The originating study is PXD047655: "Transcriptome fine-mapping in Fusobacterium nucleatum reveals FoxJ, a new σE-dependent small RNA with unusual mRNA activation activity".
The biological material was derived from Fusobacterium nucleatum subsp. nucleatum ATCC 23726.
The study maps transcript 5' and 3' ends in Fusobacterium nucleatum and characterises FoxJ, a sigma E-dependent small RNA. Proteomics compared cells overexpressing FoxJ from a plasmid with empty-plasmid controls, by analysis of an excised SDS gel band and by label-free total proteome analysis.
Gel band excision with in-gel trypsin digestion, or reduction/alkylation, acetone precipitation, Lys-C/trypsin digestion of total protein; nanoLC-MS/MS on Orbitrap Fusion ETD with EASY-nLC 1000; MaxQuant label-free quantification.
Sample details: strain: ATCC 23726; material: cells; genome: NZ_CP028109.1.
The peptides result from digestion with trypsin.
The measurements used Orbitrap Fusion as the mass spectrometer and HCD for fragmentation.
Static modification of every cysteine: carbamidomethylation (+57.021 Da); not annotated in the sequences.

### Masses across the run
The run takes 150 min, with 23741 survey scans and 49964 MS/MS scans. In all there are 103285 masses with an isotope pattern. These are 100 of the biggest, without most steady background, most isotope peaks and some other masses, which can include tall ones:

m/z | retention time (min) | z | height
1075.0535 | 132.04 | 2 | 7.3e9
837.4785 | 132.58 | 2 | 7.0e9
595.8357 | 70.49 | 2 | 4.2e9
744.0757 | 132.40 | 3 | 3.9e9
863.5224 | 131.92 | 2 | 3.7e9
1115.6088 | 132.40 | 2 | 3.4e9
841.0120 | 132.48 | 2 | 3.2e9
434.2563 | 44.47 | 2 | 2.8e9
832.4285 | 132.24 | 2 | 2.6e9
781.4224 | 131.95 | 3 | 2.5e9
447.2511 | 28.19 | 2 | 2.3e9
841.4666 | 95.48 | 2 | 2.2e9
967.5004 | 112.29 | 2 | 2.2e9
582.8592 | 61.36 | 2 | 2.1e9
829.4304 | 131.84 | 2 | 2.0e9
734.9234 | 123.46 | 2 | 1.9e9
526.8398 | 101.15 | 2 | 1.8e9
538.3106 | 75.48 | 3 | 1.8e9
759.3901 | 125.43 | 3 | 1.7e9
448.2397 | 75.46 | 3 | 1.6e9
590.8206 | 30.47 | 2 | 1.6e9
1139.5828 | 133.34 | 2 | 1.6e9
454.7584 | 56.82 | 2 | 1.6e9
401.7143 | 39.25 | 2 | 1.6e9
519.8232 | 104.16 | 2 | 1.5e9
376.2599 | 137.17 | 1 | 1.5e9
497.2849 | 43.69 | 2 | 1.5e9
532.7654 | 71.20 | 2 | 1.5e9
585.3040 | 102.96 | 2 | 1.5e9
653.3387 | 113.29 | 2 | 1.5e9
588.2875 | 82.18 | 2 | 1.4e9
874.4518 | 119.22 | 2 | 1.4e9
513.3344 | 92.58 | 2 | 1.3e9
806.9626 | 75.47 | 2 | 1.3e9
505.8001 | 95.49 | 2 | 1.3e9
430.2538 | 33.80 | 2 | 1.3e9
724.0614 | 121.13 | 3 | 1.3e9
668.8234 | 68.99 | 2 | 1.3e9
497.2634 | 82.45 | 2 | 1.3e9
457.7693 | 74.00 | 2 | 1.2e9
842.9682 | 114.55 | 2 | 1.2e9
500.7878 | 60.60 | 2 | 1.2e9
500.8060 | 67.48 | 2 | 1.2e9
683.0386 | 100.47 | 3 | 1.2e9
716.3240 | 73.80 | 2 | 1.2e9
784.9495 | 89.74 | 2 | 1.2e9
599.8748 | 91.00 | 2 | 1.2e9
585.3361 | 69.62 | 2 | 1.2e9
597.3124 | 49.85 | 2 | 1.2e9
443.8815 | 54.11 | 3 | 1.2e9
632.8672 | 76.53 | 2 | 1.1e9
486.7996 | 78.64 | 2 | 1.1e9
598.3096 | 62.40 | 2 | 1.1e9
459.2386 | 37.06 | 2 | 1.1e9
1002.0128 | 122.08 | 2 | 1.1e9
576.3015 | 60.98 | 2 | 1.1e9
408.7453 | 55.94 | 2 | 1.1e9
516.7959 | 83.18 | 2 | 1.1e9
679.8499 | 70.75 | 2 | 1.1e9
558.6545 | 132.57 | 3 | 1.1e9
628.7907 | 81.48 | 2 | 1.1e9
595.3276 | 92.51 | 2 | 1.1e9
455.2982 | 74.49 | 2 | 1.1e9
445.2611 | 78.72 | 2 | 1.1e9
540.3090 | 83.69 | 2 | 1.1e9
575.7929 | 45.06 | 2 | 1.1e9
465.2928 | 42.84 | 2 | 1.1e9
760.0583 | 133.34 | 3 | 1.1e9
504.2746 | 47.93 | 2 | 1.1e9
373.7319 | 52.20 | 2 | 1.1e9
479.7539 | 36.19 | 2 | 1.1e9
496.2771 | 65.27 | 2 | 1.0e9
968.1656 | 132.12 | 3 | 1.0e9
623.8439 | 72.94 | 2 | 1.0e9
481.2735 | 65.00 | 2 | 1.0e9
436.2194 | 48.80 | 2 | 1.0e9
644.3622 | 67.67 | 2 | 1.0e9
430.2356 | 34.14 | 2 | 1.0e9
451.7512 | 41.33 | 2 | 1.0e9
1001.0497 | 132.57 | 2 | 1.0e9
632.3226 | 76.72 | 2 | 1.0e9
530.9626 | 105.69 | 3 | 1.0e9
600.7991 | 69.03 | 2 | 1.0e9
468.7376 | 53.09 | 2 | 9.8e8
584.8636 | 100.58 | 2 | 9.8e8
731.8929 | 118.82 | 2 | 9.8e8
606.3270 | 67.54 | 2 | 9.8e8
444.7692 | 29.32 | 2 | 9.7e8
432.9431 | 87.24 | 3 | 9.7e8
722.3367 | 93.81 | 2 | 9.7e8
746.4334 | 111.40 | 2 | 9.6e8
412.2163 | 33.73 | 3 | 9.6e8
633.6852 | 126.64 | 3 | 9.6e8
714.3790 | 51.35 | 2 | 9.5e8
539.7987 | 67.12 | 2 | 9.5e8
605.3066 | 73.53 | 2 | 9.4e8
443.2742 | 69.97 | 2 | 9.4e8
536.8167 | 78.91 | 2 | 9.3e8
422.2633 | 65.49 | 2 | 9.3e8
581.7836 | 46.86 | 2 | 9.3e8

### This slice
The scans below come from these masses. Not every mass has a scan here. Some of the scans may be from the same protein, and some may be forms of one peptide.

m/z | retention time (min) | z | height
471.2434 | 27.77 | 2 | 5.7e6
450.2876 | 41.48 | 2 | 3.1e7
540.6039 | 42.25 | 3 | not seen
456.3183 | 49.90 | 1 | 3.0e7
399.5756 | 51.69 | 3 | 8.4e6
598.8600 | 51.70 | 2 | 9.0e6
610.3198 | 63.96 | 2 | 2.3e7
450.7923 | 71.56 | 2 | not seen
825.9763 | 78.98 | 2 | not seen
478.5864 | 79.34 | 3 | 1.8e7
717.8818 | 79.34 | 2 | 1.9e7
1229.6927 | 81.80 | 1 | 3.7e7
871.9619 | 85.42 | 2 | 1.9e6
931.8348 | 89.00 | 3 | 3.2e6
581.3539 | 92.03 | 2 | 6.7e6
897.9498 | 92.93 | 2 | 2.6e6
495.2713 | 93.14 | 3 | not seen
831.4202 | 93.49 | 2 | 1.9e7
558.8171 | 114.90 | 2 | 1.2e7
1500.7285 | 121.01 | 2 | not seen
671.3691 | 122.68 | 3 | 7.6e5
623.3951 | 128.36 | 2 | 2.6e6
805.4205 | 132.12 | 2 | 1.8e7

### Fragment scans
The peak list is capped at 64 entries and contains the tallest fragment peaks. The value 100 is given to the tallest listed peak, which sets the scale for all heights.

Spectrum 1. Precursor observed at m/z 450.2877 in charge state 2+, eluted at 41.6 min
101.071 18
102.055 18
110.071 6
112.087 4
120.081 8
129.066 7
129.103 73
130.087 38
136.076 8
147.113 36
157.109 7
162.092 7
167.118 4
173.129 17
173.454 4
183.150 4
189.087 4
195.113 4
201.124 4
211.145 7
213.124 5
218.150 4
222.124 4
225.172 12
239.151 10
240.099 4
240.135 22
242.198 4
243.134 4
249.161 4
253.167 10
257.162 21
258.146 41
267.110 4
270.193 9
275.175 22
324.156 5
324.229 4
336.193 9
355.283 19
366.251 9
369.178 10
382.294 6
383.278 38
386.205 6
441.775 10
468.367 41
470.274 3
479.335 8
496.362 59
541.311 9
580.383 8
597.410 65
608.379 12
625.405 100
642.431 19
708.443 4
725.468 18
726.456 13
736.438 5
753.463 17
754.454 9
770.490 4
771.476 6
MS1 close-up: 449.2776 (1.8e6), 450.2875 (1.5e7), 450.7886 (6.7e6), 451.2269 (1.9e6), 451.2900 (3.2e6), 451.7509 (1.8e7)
Annotated peaks:
mz,ion
147.113,y1+ +K
275.175,y2+ +Q
270.193,b2+ +RL
383.278,b3+ +I
496.362,b4+ +L
625.405,b5+ +E
753.463,b6+ +Q
129.103,y1-H2O+
130.087,y1-NH3+
257.162,y2-H2O+
258.146,y2-NH3+
386.205,y3-H2O+
253.167,b2-NH3+
366.251,b3-NH3+
479.335,b4-NH3+
608.379,b5-NH3+
736.438,b6-NH3+
242.198,a2+
355.283,a3+
468.367,a4+
597.410,a5+
725.468,a6+
441.775,parent-NH3++
243.134,internal LE
101.071,Imm-Q
102.055,Imm-E
112.087,Imm-R-NH3
Suggested sequence: RLILEQK (likely, 70%); else RLIIEQK (unlikely, 25%)
Leucine and isoleucine cannot be told apart here.

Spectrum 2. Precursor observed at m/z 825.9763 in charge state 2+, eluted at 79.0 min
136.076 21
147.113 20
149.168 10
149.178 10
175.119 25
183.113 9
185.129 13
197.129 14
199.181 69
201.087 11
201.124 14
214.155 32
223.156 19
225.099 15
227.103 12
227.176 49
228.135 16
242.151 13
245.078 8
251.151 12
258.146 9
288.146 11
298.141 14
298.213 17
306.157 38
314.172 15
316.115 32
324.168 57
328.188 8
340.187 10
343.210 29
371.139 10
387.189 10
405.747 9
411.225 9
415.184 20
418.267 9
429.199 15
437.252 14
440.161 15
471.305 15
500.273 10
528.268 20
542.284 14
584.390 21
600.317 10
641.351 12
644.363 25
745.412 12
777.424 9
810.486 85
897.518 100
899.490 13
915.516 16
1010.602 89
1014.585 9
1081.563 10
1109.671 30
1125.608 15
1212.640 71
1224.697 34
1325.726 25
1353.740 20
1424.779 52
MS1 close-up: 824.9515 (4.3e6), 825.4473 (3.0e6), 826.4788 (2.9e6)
Annotated peaks:
mz,ion
175.119,y1+ +R
343.210,y3+ +PA
471.305,y4+ +K
584.390,y5+ +I
810.486,y7+ +PE
405.747,y7++
897.518,y8+ +S
1010.602,y9+ +L
1109.671,y10+ +V
1224.697,y11+ +D
1353.740,y12+ +E
1424.779,y13+ +A
227.176,b2+ +II
298.213,b3+ +A
542.284,b5+ +ED
641.351,b6+ +V
199.181,a2+
183.113,internal LS-H2O
185.129,internal IA
201.087,internal AE
201.124,internal LS
227.103,internal PE
245.078,internal ED
314.172,internal IAE
316.115,internal AED
328.188,internal DVL
340.187,internal PEI
415.184,internal AEDV
429.199,internal IAED
Suggested sequence: IIAEDVLSPEIKPAR (confident, 99%)
Probably mixed in: VSHISNIANIYYVR, 2+, precursor 824.95. Ions: b3+ 324.168, b4+ 437.252, y4+ 600.317, y9+ 1125.608, b11+ 1212.640, y11+ 1325.726

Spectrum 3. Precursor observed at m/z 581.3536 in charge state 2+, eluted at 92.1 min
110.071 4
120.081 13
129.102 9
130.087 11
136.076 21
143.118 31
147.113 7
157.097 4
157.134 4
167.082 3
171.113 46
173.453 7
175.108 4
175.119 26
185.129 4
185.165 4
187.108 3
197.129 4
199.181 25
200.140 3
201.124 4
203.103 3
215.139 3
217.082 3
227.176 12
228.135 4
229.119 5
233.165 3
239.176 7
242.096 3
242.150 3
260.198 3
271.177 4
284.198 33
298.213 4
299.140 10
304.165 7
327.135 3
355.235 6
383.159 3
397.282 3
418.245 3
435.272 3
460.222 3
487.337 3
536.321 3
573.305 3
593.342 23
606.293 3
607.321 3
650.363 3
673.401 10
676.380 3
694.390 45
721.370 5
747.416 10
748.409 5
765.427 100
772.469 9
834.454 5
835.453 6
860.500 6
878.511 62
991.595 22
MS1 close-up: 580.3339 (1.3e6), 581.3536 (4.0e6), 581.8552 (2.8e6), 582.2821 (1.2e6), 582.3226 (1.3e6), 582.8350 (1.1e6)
Annotated peaks:
mz,ion
175.119,y1+ +R
435.272,y3+ +FL
536.321,y4+ +T
593.342,y5+ +G
694.390,y6+ +T
765.427,y7+ +A
878.511,y8+ +I
991.595,y9+ +I
171.113,b2+ +AV
284.198,b3+ +I
397.282,b4+ +I
271.177,y2-NH3+
418.245,y3-NH3+
676.380,y6-H2O+
747.416,y7-H2O+
860.500,y8-H2O+
143.118,a2+
157.134,internal IA-CO
185.129,internal IA
199.181,internal II-CO
227.176,internal II
298.213,internal IIA
120.081,Imm-F
Suggested sequence: AVIIATGTFLR (confident, 99%)

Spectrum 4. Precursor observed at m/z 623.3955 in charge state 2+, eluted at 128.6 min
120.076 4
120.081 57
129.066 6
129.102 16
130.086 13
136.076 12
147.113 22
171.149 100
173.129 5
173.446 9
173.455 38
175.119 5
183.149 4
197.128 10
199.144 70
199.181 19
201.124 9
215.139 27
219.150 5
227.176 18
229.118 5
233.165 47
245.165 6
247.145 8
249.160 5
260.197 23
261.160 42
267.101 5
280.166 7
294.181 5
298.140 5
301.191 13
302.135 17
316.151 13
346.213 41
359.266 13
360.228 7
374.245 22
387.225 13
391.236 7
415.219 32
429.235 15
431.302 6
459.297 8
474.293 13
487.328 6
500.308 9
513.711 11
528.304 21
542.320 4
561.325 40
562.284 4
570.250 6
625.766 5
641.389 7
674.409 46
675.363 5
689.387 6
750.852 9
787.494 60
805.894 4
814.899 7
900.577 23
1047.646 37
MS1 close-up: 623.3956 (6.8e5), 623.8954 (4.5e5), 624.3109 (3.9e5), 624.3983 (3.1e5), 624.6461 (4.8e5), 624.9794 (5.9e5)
Annotated peaks:
mz,ion
147.113,y1+ +K
260.197,y2+ +L
359.266,y3+ +V
474.293,y4+ +D
561.325,y5+ +S
674.409,y6+ +I
787.494,y7+ +I
900.577,y8+ +L
1047.646,y9+ +F
199.144,b2+ +VV
346.213,b3+ +F
459.297,b4+ +L
129.102,y1-H2O+
130.086,y1-NH3+
171.149,a2+
431.302,a4+
173.129,internal IS-CO
199.181,internal LI-CO
201.124,internal IS
219.150,internal VF-CO
227.176,internal LI
233.165,internal FL-CO
247.145,internal VF
261.160,internal FL
298.140,internal ISD-H2O
302.135,internal SDV
316.151,internal ISD
360.228,internal VFL
374.245,internal FLI
415.219,internal ISDV
429.235,internal IISD
487.328,internal FLII
120.081,Imm-F
Suggested sequence: VVFLIISDVLK (confident, 99%)

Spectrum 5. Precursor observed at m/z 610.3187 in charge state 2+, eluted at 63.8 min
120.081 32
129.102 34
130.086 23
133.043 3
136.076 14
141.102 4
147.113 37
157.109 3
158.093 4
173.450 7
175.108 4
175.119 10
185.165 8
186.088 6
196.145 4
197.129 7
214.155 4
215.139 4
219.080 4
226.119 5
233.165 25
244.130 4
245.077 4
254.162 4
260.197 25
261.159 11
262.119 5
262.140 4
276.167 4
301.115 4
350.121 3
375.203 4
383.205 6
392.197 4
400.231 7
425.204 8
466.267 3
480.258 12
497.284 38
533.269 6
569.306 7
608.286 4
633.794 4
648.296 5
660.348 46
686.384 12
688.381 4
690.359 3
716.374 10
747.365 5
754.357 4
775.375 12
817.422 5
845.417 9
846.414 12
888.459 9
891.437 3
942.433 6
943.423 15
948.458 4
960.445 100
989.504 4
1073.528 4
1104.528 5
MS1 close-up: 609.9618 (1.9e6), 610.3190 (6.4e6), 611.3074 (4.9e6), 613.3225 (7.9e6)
Annotated peaks:
mz,ion
147.113,y1+ +K
260.197,y2+ +I
254.162,b2+ +RP
383.205,b3+ +E
569.306,b5+ +VS
716.374,b6+ +F
845.417,b7+ +E
960.445,b8+ +D
1073.528,b9+ +I
129.102,y1-H2O+
130.086,y1-NH3+
942.433,b8-H2O+
943.423,b8-NH3+
688.381,a6+
817.422,a7+
245.077,internal ED
120.081,Imm-F
Suggested sequence: RPEVSFEDIK (confident, 99%)

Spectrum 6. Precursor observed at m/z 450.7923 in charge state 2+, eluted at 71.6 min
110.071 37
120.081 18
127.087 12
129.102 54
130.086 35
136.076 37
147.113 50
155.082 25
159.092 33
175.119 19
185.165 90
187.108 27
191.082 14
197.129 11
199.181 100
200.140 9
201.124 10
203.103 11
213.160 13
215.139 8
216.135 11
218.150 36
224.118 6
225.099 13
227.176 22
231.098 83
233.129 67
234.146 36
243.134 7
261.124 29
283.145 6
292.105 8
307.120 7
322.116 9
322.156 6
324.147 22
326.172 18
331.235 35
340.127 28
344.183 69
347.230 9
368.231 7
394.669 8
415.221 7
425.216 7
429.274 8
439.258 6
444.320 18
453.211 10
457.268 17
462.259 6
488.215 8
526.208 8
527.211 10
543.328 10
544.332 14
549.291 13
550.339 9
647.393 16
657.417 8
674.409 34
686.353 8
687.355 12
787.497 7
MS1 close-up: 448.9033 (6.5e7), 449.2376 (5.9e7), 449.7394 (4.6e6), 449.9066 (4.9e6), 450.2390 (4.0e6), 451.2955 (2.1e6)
Annotated peaks:
mz,ion
147.113,y1+ +K
218.150,y2+ +A
331.235,y3+ +L
444.320,y4+ +I
674.409,y6+ +TE
787.497,y7+ +I
227.176,b2+ +II
457.268,b4+ +TE
129.102,y1-H2O+
130.086,y1-NH3+
200.140,y2-H2O+
201.124,y2-NH3+
439.258,b4-H2O+
199.181,a2+
429.274,a4+
326.172,internal ITE-H2O
344.183,internal ITE
Suggested sequence: IITEILAK (confident, 99%)

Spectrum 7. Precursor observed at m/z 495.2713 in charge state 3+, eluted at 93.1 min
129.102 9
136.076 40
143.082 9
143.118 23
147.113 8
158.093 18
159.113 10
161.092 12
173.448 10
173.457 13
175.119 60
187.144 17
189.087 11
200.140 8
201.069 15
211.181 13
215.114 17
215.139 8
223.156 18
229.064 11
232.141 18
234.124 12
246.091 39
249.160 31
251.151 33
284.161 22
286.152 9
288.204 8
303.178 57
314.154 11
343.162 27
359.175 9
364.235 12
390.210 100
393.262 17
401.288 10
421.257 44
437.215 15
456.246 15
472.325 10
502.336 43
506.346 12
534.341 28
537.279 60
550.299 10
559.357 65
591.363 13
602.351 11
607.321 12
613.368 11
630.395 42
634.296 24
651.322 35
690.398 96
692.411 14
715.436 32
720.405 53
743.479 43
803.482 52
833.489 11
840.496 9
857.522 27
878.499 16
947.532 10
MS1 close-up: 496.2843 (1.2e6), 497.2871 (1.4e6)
Annotated peaks:
mz,ion
175.119,y1+ +R
232.141,y2+ +G
303.178,y3+ +A
390.210,y4+ +S
537.279,y5+ +F
651.322,y6+ +N
421.257,b4+
534.341,b5+ +I
591.363,b6+ +G
720.405,b7+ +E
833.489,b8+ +I
947.532,b9+ +N
158.093,y1-NH3+
215.114,y2-NH3+
286.152,y3-NH3+
634.296,y6-NH3+
143.118,a2+
393.262,a4+
506.346,a5+
692.411,a7+
364.235,internal LIH
437.215,internal HIGE
Suggested sequence: GLIHIGEINFSAGR (confident, 99%)
Probably mixed in: MNLQTLLR, 2+, precursor 494.78. Ions: b2+ 246.091, y2+ 288.204, b3+ 359.175, y3+ 401.288, y4+ 502.336, y5+ 630.395, y6+ 743.479, y7+ 857.522

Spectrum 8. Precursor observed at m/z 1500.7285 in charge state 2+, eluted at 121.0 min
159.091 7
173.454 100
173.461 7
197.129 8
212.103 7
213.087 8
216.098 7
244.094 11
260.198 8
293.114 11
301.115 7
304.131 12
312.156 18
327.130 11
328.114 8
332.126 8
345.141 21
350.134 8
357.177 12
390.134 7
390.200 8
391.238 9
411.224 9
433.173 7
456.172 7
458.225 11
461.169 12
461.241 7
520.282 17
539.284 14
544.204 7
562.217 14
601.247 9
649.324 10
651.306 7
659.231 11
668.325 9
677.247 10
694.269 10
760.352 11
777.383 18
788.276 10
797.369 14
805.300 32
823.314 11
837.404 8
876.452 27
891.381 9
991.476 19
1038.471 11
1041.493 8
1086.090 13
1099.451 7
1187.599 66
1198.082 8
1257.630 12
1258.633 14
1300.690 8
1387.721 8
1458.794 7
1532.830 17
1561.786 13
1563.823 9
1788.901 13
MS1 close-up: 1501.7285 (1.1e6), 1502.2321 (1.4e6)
Annotated peaks:
mz,ion
260.198,y2+ +LK
391.238,y3+ +M
520.282,y4+ +E
649.324,y5+ +E
777.383,y6+ +Q
876.452,y7+ +V
991.476,y8+ +D
1187.599,y10+ +PV
1300.690,y11+ +L
1387.721,y12+ +S
1561.786,y14+ +SS
1788.901,y17+ +GGL
350.134,b3+ +EGY
694.269,b6+ +ETN
823.314,b7+ +E
1099.451,b9+ +IY
760.352,y6-NH3+
332.126,b3-H2O+
461.169,b4-H2O+
562.217,b5-H2O+
677.247,b6-NH3+
805.300,b7-H2O+
197.129,internal PV
216.098,internal TN
244.094,internal NE
293.114,internal YE
312.156,internal PVD
327.130,internal ETN-H2O
345.141,internal ETN
357.177,internal NEI
390.134,internal EEM
411.224,internal PVDV
458.225,internal TNEI
539.284,internal PVDVQ
668.325,internal PVDVQE
Suggested sequence: EGYETNEIYLGGLSSSLPVDVQEEMLK (confident, 99%)

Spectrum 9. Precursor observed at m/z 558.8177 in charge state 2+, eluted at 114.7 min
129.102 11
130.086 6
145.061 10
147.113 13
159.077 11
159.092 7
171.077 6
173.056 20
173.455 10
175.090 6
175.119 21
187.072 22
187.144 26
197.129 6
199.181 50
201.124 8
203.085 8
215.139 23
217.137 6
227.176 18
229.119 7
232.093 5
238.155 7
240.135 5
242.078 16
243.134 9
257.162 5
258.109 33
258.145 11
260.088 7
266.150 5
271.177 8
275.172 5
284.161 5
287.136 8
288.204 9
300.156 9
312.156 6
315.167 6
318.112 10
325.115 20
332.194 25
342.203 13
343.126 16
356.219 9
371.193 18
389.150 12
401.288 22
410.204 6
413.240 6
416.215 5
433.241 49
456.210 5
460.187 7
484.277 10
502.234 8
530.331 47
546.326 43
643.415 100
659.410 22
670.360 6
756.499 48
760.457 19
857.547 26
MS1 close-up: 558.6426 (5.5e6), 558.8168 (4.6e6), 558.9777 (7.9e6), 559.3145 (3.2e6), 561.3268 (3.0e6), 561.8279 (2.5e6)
Annotated peaks:
mz,ion
175.119,y1+ +R
288.204,y2+ +L
401.288,y3+ +L
530.331,y4+ +E
643.415,y5+ +L
756.499,y6+ +L
857.547,y7+ +T
173.056,b2+ +DG
260.088,b3+ +S
271.177,y2-NH3+
242.078,b3-H2O+
343.126,b4-H2O+
456.210,b5-H2O+
145.061,a2+
232.093,a3+
356.219,internal LLE
Suggested sequence: DGSTLLELLR (confident, 99%)

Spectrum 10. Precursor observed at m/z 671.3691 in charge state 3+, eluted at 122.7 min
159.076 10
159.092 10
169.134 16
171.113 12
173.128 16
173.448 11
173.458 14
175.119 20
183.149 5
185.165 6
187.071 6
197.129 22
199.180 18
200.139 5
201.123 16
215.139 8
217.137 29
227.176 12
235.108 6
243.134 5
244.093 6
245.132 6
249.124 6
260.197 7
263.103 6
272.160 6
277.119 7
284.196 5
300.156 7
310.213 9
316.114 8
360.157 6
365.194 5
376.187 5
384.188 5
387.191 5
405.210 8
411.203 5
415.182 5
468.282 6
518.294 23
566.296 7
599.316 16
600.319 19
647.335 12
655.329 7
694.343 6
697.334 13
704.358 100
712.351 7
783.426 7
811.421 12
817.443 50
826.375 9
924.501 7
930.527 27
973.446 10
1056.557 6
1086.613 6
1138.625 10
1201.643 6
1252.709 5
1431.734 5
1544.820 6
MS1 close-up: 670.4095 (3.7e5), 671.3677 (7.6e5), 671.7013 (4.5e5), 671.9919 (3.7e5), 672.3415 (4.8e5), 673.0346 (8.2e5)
Annotated peaks:
mz,ion
175.119,y1+ +R
405.210,y3+ +TE
518.294,y4+ +I
647.335,y5+ +E
704.358,y6+ +G
817.443,y7+ +L
930.527,y8+ +L
1086.613,y10+ +GV
1201.643,y11+ +D
1431.734,y13+ +TE
1544.820,y14+ +L
159.076,b2+ +SA
272.160,b3+ +L
468.282,b5+ +PV
284.196,internal LLG
300.156,internal LGE
310.213,internal LPV
655.329,internal PVLTED
Suggested sequence: SALPVLTEDGVLLGEITER (confident, 99%)

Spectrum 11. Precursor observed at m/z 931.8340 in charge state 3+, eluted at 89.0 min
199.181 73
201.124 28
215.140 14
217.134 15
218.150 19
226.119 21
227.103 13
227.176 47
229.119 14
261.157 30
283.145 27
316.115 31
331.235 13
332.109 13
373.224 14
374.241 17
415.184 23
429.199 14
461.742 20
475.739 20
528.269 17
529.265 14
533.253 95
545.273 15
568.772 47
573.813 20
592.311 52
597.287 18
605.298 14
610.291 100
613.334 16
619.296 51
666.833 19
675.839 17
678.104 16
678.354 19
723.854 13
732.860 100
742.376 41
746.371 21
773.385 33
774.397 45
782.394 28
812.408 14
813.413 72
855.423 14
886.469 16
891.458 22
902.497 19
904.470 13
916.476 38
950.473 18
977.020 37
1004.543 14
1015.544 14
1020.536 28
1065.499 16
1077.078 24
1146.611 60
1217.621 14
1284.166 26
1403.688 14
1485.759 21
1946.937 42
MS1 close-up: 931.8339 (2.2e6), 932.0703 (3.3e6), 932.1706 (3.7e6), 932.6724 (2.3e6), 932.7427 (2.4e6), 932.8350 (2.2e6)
Relative to scan 2, this peptide measures about 1142.54 Da heavier. Shared peaks include scan 2's b2+. Shifted by that mass, divided by the ion's charge: scan 2's y3+ to 1485.759 (y13+ here), y7++ to 977.020 (y17++ here).
Annotated peaks:
mz,ion
218.150,y2+ +AK
331.235,y3+ +I
1485.759,y13+
977.020,y17++
1020.536,y18++ +S
1077.078,y19++ +L
1284.166,y23++
227.176,b2+ +II
201.124,y2-NH3+
199.181,a2+
Suggested sequence: IIAEDVLSPEIKPARENDTLEEIAK (probable, 90%)

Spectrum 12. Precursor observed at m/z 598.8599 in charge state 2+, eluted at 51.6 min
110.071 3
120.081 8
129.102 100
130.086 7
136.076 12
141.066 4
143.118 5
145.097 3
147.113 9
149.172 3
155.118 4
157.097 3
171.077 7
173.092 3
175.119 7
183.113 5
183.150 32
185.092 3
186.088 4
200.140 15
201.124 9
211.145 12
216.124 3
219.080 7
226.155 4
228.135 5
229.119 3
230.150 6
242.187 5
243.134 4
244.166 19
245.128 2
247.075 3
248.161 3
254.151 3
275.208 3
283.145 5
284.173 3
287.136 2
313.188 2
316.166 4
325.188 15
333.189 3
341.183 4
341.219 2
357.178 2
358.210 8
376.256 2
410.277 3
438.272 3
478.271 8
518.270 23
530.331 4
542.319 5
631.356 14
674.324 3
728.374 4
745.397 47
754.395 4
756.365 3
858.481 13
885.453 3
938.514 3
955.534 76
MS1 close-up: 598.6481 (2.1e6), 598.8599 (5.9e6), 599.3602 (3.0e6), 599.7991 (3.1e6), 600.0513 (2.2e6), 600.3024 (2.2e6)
Annotated peaks:
mz,ion
175.119,y1+ +R
333.189,y3+ +AS
518.270,y5+ +GQ
631.356,y6+ +I
745.397,y7+ +N
858.481,y8+ +I
955.534,y9+ +P
478.271,y9++
542.319,y10++ +K
242.187,b2+ +IK
245.128,y2-NH3+
316.166,y3-NH3+
728.374,y7-NH3+
938.514,y9-NH3+
287.136,internal QAS
325.188,internal PIN
341.219,internal INI
438.272,internal PINI
Suggested sequence: IKPINIGQASR (confident, 99%)

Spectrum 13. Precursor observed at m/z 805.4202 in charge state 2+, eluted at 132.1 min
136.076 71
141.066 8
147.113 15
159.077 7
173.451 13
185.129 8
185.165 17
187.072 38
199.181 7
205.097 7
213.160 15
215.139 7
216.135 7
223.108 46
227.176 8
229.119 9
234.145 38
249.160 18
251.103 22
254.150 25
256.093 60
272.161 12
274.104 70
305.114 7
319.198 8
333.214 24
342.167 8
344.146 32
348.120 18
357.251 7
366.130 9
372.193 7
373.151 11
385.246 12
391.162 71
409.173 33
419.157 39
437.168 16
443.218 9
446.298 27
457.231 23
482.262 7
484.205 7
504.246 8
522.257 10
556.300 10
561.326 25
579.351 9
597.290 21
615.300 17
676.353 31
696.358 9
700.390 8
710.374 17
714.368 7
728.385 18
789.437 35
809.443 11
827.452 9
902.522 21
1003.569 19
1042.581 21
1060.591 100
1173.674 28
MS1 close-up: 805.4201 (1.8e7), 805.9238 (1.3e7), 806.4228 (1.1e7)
Annotated peaks:
mz,ion
147.113,y1+ +K
234.145,y2+ +S
333.214,y3+ +V
446.298,y4+ +L
561.326,y5+ +D
676.353,y6+ +D
789.437,y7+ +I
902.522,y8+ +L
1003.569,y9+ +T
1060.591,y10+ +G
1173.674,y11+ +I
187.072,b2+ +AD
274.104,b3+ +S
437.168,b4+ +Y
216.135,y2-H2O+
1042.581,y10-H2O+
256.093,b3-H2O+
419.157,b4-H2O+
159.077,a2+
409.173,a4+
185.165,internal LV-CO
199.181,internal LI-CO
213.160,internal LV
215.139,internal TL
223.108,internal SY-CO
227.176,internal LI
229.119,internal ID
251.103,internal SY
254.150,internal IGT-H2O
272.161,internal IGT
344.146,internal IDD
348.120,internal DSY-H2O
366.130,internal DSY
385.246,internal IGTL
443.218,internal DDLV
457.231,internal LIDD
136.076,Imm-Y
Suggested sequence: ADSYIGTLIDDLVSK (confident, 99%)

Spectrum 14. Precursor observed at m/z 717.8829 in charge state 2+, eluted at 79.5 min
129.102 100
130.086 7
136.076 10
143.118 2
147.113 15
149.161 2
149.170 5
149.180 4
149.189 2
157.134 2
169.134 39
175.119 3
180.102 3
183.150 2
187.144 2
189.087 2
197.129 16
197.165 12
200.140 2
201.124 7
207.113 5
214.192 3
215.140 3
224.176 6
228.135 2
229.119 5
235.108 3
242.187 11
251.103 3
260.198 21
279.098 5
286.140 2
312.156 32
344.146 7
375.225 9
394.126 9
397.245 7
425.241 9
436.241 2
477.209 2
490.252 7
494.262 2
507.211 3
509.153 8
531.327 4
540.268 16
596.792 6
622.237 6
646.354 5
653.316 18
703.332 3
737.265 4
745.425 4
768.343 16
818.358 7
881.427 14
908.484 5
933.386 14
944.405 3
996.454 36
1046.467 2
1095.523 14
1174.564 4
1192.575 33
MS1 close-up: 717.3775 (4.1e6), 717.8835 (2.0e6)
Annotated peaks:
mz,ion
147.113,y1+ +K
260.198,y2+ +L
375.225,y3+ +D
490.252,y4+ +D
653.316,y5+ +Y
768.343,y6+ +D
881.427,y7+ +I
996.454,y8+ +D
1095.523,y9+ +V
1192.575,y10+ +P
596.792,y10++
242.187,b2+ +KI
1174.564,b10+
129.102,y1-H2O+
130.086,y1-NH3+
224.176,b2-H2O+
214.192,a2+
312.156,internal PVD
344.146,internal DID
394.126,internal DYD
425.241,internal IPVD
507.211,internal DIDY
509.153,internal DYDD
540.268,internal PVDID
703.332,internal PVDIDY
136.076,Imm-Y
Suggested sequence: KIPVDIDYDDLK via the M+1 peak (confident, 99%)

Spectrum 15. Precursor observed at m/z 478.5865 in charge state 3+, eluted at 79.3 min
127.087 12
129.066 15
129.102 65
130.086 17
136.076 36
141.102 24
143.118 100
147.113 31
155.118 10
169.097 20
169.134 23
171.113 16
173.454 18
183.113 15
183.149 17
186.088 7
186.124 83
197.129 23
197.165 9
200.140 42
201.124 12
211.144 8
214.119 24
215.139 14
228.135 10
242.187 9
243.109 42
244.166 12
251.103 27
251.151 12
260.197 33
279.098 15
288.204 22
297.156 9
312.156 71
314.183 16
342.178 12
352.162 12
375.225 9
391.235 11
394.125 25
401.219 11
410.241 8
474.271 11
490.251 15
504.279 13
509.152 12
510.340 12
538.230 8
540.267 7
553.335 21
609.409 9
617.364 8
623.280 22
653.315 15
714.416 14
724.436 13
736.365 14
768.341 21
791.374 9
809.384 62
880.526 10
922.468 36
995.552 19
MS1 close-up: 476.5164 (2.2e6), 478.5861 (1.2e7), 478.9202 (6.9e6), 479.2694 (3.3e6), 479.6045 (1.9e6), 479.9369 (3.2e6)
Annotated peaks:
mz,ion
147.113,y1+ +K
260.197,y2+ +L
375.225,y3+ +D
490.251,y4+ +D
653.315,y5+ +Y
768.341,y6+ +D
242.187,b2+ +KI
553.335,b5+ +PVD
129.102,y1-H2O+
130.086,y1-NH3+
211.144,b4-NH3++
136.076,Imm-Y
Suggested sequence: KIPVDIDYDDLK (probable, 90%)
Probably mixed in: NVNIDGVDVHILK, 3+, precursor 479.27. Ions: b2+ 214.119, y4+ 510.340, y5+ 609.409, y6+ 724.436, y8+ 880.526, y9+ 995.552

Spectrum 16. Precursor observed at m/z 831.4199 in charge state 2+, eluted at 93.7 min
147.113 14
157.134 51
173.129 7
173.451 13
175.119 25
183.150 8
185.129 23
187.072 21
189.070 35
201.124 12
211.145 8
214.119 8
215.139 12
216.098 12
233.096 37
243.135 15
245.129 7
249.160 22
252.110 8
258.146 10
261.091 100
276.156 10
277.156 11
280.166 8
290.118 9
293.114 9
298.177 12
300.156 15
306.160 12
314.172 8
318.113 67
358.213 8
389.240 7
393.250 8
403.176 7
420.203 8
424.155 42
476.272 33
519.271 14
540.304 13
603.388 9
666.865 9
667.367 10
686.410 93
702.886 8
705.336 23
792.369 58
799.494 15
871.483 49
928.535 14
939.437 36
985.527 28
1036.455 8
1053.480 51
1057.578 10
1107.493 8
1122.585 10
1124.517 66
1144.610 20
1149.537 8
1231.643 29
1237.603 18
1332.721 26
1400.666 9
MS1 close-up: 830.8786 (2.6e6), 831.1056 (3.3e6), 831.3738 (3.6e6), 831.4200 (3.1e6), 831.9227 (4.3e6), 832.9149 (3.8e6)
Annotated peaks:
mz,ion
147.113,y1+ +K
276.156,y2+ +E
389.240,y3+ +L
476.272,y4+ +S
686.410,y6+ +PL
799.494,y7+ +L
928.535,y8+ +E
1057.578,y9+ +E
1144.610,y10+ +S
1231.643,y11+ +S
189.070,b2+ +MG
318.113,b3+ +E
258.146,y2-H2O+
290.118,a3+
280.166,internal PLS-H2O
298.177,internal PLS
300.156,internal GEL
540.304,internal PLSLE
Suggested sequence: MGELSSEELPLSLEK (confident, 99%)

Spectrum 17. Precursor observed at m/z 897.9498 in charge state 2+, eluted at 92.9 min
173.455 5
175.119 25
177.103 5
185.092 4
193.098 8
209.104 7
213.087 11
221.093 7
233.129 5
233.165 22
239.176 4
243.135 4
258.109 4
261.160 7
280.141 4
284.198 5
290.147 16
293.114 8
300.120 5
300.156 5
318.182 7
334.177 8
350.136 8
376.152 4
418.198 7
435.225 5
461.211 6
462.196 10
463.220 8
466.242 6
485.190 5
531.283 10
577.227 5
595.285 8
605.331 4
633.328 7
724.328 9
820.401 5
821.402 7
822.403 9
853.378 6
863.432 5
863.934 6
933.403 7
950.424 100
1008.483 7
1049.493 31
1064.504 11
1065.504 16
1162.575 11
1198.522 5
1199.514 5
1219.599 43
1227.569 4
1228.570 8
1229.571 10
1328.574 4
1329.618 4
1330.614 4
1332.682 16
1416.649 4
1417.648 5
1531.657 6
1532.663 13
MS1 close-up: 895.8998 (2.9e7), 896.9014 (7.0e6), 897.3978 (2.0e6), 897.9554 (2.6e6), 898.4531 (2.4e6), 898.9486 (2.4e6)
Annotated peaks:
mz,ion
175.119,y1+ +R
466.242,y3+ +YQ
595.285,y4+ +E
724.328,y5+ +E
853.378,y6+ +E
950.424,y7+ +P
1049.493,y8+ +V
1162.575,y9+ +L
1219.599,y10+ +G
1332.682,y11+ +L
334.177,b3+ +LGY
463.220,b4+ +E
633.328,b6+ +LG
933.403,y7-NH3+
435.225,a4+
605.331,a6+
193.098,internal GY-CO
221.093,internal GY
243.135,internal EL
284.198,internal LGL
293.114,internal YE
300.156,internal ELG
350.136,internal GYE
485.190,internal PEEE
Suggested sequence: LGYELGLVPEEEYQR (confident, 99%)

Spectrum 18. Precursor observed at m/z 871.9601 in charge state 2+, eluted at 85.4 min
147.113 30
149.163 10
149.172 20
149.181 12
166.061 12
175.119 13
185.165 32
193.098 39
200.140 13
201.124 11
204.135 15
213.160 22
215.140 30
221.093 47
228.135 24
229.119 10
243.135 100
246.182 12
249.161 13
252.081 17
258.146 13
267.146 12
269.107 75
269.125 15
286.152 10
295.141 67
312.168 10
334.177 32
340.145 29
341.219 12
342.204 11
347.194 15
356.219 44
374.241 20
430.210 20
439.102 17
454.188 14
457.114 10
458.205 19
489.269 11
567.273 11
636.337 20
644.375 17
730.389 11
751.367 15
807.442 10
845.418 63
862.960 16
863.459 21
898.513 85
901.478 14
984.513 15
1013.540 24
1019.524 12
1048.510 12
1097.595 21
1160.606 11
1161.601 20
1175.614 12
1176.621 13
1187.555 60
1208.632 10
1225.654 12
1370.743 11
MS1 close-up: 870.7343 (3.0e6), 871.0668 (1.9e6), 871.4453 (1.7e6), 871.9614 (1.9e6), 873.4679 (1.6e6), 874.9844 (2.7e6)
Annotated peaks:
mz,ion
175.119,y1+ +R
898.513,y9+
1013.540,y10+ +N[+0.9840]
1160.606,y11+ +F
1370.743,y13+ +PL
807.442,y15++ +RS
286.152,b2+ +ER
730.389,b6+
845.418,b7+ +N[+0.9840]
312.168,y3-NH3+
269.125,b2-NH3+
862.960,parent-H2O++
863.459,parent-NH3++
228.135,internal GLG
Suggested sequence: ERSPLFN[+0.9840]GTIQGLGPR (probable, 90%)

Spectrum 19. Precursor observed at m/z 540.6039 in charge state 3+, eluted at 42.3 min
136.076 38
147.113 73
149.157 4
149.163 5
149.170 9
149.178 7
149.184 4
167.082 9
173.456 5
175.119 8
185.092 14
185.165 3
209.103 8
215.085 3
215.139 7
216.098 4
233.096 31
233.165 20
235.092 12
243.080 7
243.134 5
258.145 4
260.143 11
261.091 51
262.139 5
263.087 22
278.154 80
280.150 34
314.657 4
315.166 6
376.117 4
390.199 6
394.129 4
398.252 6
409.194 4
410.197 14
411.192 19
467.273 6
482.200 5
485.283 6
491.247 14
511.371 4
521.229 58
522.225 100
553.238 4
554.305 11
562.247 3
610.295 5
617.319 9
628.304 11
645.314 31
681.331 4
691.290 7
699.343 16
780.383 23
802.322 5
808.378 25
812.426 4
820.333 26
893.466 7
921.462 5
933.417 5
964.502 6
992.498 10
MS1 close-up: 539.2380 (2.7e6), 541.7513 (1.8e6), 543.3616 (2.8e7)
Annotated peaks:
mz,ion
147.113,y1+ +K
390.199,y3+ +NE
491.247,y4+ +T
628.304,y5+ +H
314.657,y5++
699.343,y6+ +A
812.426,y7+ +I
398.252,b3+ +RQI
485.283,b4+ +S
645.314,b5+ +C
808.378,b6+ +Y
921.462,b7+ +I
992.498,b8+ +A
258.145,y2-H2O+
610.295,y5-H2O+
681.331,y6-H2O+
467.273,b4-H2O+
617.319,a5+
780.383,a6+
893.466,a7+
964.502,a8+
482.200,internal HTNE
136.076,Imm-Y
Suggested sequence: RQISCYIAHTNEK (confident, 99%)

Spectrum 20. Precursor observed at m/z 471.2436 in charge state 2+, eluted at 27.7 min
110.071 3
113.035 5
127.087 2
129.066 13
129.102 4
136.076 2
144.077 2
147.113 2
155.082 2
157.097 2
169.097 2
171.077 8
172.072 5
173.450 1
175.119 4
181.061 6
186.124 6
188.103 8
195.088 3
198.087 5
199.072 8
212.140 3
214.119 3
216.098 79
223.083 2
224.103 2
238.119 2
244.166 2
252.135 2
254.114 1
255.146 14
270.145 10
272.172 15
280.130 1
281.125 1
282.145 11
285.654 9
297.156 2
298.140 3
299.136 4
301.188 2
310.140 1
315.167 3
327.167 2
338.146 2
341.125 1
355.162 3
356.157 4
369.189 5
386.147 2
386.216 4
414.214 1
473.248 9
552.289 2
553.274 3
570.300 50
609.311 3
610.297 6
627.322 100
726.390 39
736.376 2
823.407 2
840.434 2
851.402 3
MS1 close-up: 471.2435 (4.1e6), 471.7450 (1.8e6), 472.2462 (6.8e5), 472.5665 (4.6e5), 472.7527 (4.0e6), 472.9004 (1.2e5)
Annotated peaks:
mz,ion
175.119,y1+ +R
272.172,y2+ +P
386.216,y3+ +N
473.248,y4+ +S
570.300,y5+ +P
285.654,y5++
627.322,y6+ +G
726.390,y7+ +V
840.434,y8+ +N
216.098,b2+ +TN
315.167,b3+ +V
255.146,y2-NH3+
369.189,y3-NH3+
552.289,y5-H2O+
553.274,y5-NH3+
609.311,y6-H2O+
610.297,y6-NH3+
823.407,y8-NH3+
198.087,b2-H2O+
199.072,b2-NH3+
297.156,b3-H2O+
298.140,b3-NH3+
355.162,b4-NH3+
188.103,a2+
127.087,internal GP-CO
129.102,internal VG-CO
155.082,internal GP
157.097,internal VG
186.124,internal NV-CO
214.119,internal NV
281.125,internal PSN-H2O
299.136,internal PSN
356.157,internal GPSN
Suggested sequence: TNVGPSNPR (confident, 99%)

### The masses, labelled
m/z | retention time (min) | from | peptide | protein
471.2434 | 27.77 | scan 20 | TNVGPSNPR | mnmG2
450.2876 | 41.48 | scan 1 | RLILEQK (I or L uncertain) | CBS domain protein (D5REZ8)
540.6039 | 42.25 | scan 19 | RQISCYIAHTNEK | mnmG2
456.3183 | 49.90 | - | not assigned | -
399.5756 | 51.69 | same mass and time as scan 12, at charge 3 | IKPINIGQASR | mnmG2
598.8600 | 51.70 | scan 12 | IKPINIGQASR | mnmG2
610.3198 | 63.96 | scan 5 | RPEVSFEDIK | mnmG2
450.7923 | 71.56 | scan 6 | IITEILAK | mnmG2
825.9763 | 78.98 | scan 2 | IIAEDVLSPEIKPAR | CBS domain protein (D5REZ8)
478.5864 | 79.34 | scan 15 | KIPVDIDYDDLK | mnmG2
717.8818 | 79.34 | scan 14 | KIPVDIDYDDLK via the M+1 peak | mnmG2
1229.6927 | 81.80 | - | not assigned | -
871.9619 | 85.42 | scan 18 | ERSPLFN[+0.9840]GTIQGLGPR | mnmG2
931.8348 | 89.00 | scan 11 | IIAEDVLSPEIKPARENDTLEEIAK | CBS domain protein (D5REZ8)
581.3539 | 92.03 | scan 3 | AVIIATGTFLR | mnmG2
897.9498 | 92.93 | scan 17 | LGYELGLVPEEEYQR | mnmG2
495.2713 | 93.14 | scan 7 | GLIHIGEINFSAGR | mnmG2
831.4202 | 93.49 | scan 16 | MGELSSEELPLSLEK | mnmG2
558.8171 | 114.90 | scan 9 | DGSTLLELLR | mnmG2
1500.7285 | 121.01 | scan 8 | EGYETNEIYLGGLSSSLPVDVQEEMLK | mnmG2
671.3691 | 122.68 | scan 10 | SALPVLTEDGVLLGEITER | CBS domain protein (D5REZ8)
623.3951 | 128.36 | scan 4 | VVFLIISDVLK | CBS domain protein (D5REZ8)
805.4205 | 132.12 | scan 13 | ADSYIGTLIDDLVSK | mnmG2

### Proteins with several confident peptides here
- Scans 1, 2, 4, 10 and 11: 5 peptides of CBS domain protein (HMPREF0397_1783, D5REZ8). These scans cover residues 104-114 and 163-213 of its 311 residues.
- Scans 3, 5, 6, 7, 8, 9, 12, 13, 14, 15, 16, 17, 18, 19 and 20: 14 peptides of tRNA uridine 5-carboxymethylaminomethyl modification enzyme MnmG 2 (mnmG2, Q8RI88). These scans cover residues 151-190, 242-254, 264-279, 304-330, 410-424, 455-469, 479-495, 510-529, 578-589 and 602-612 of its 633 residues.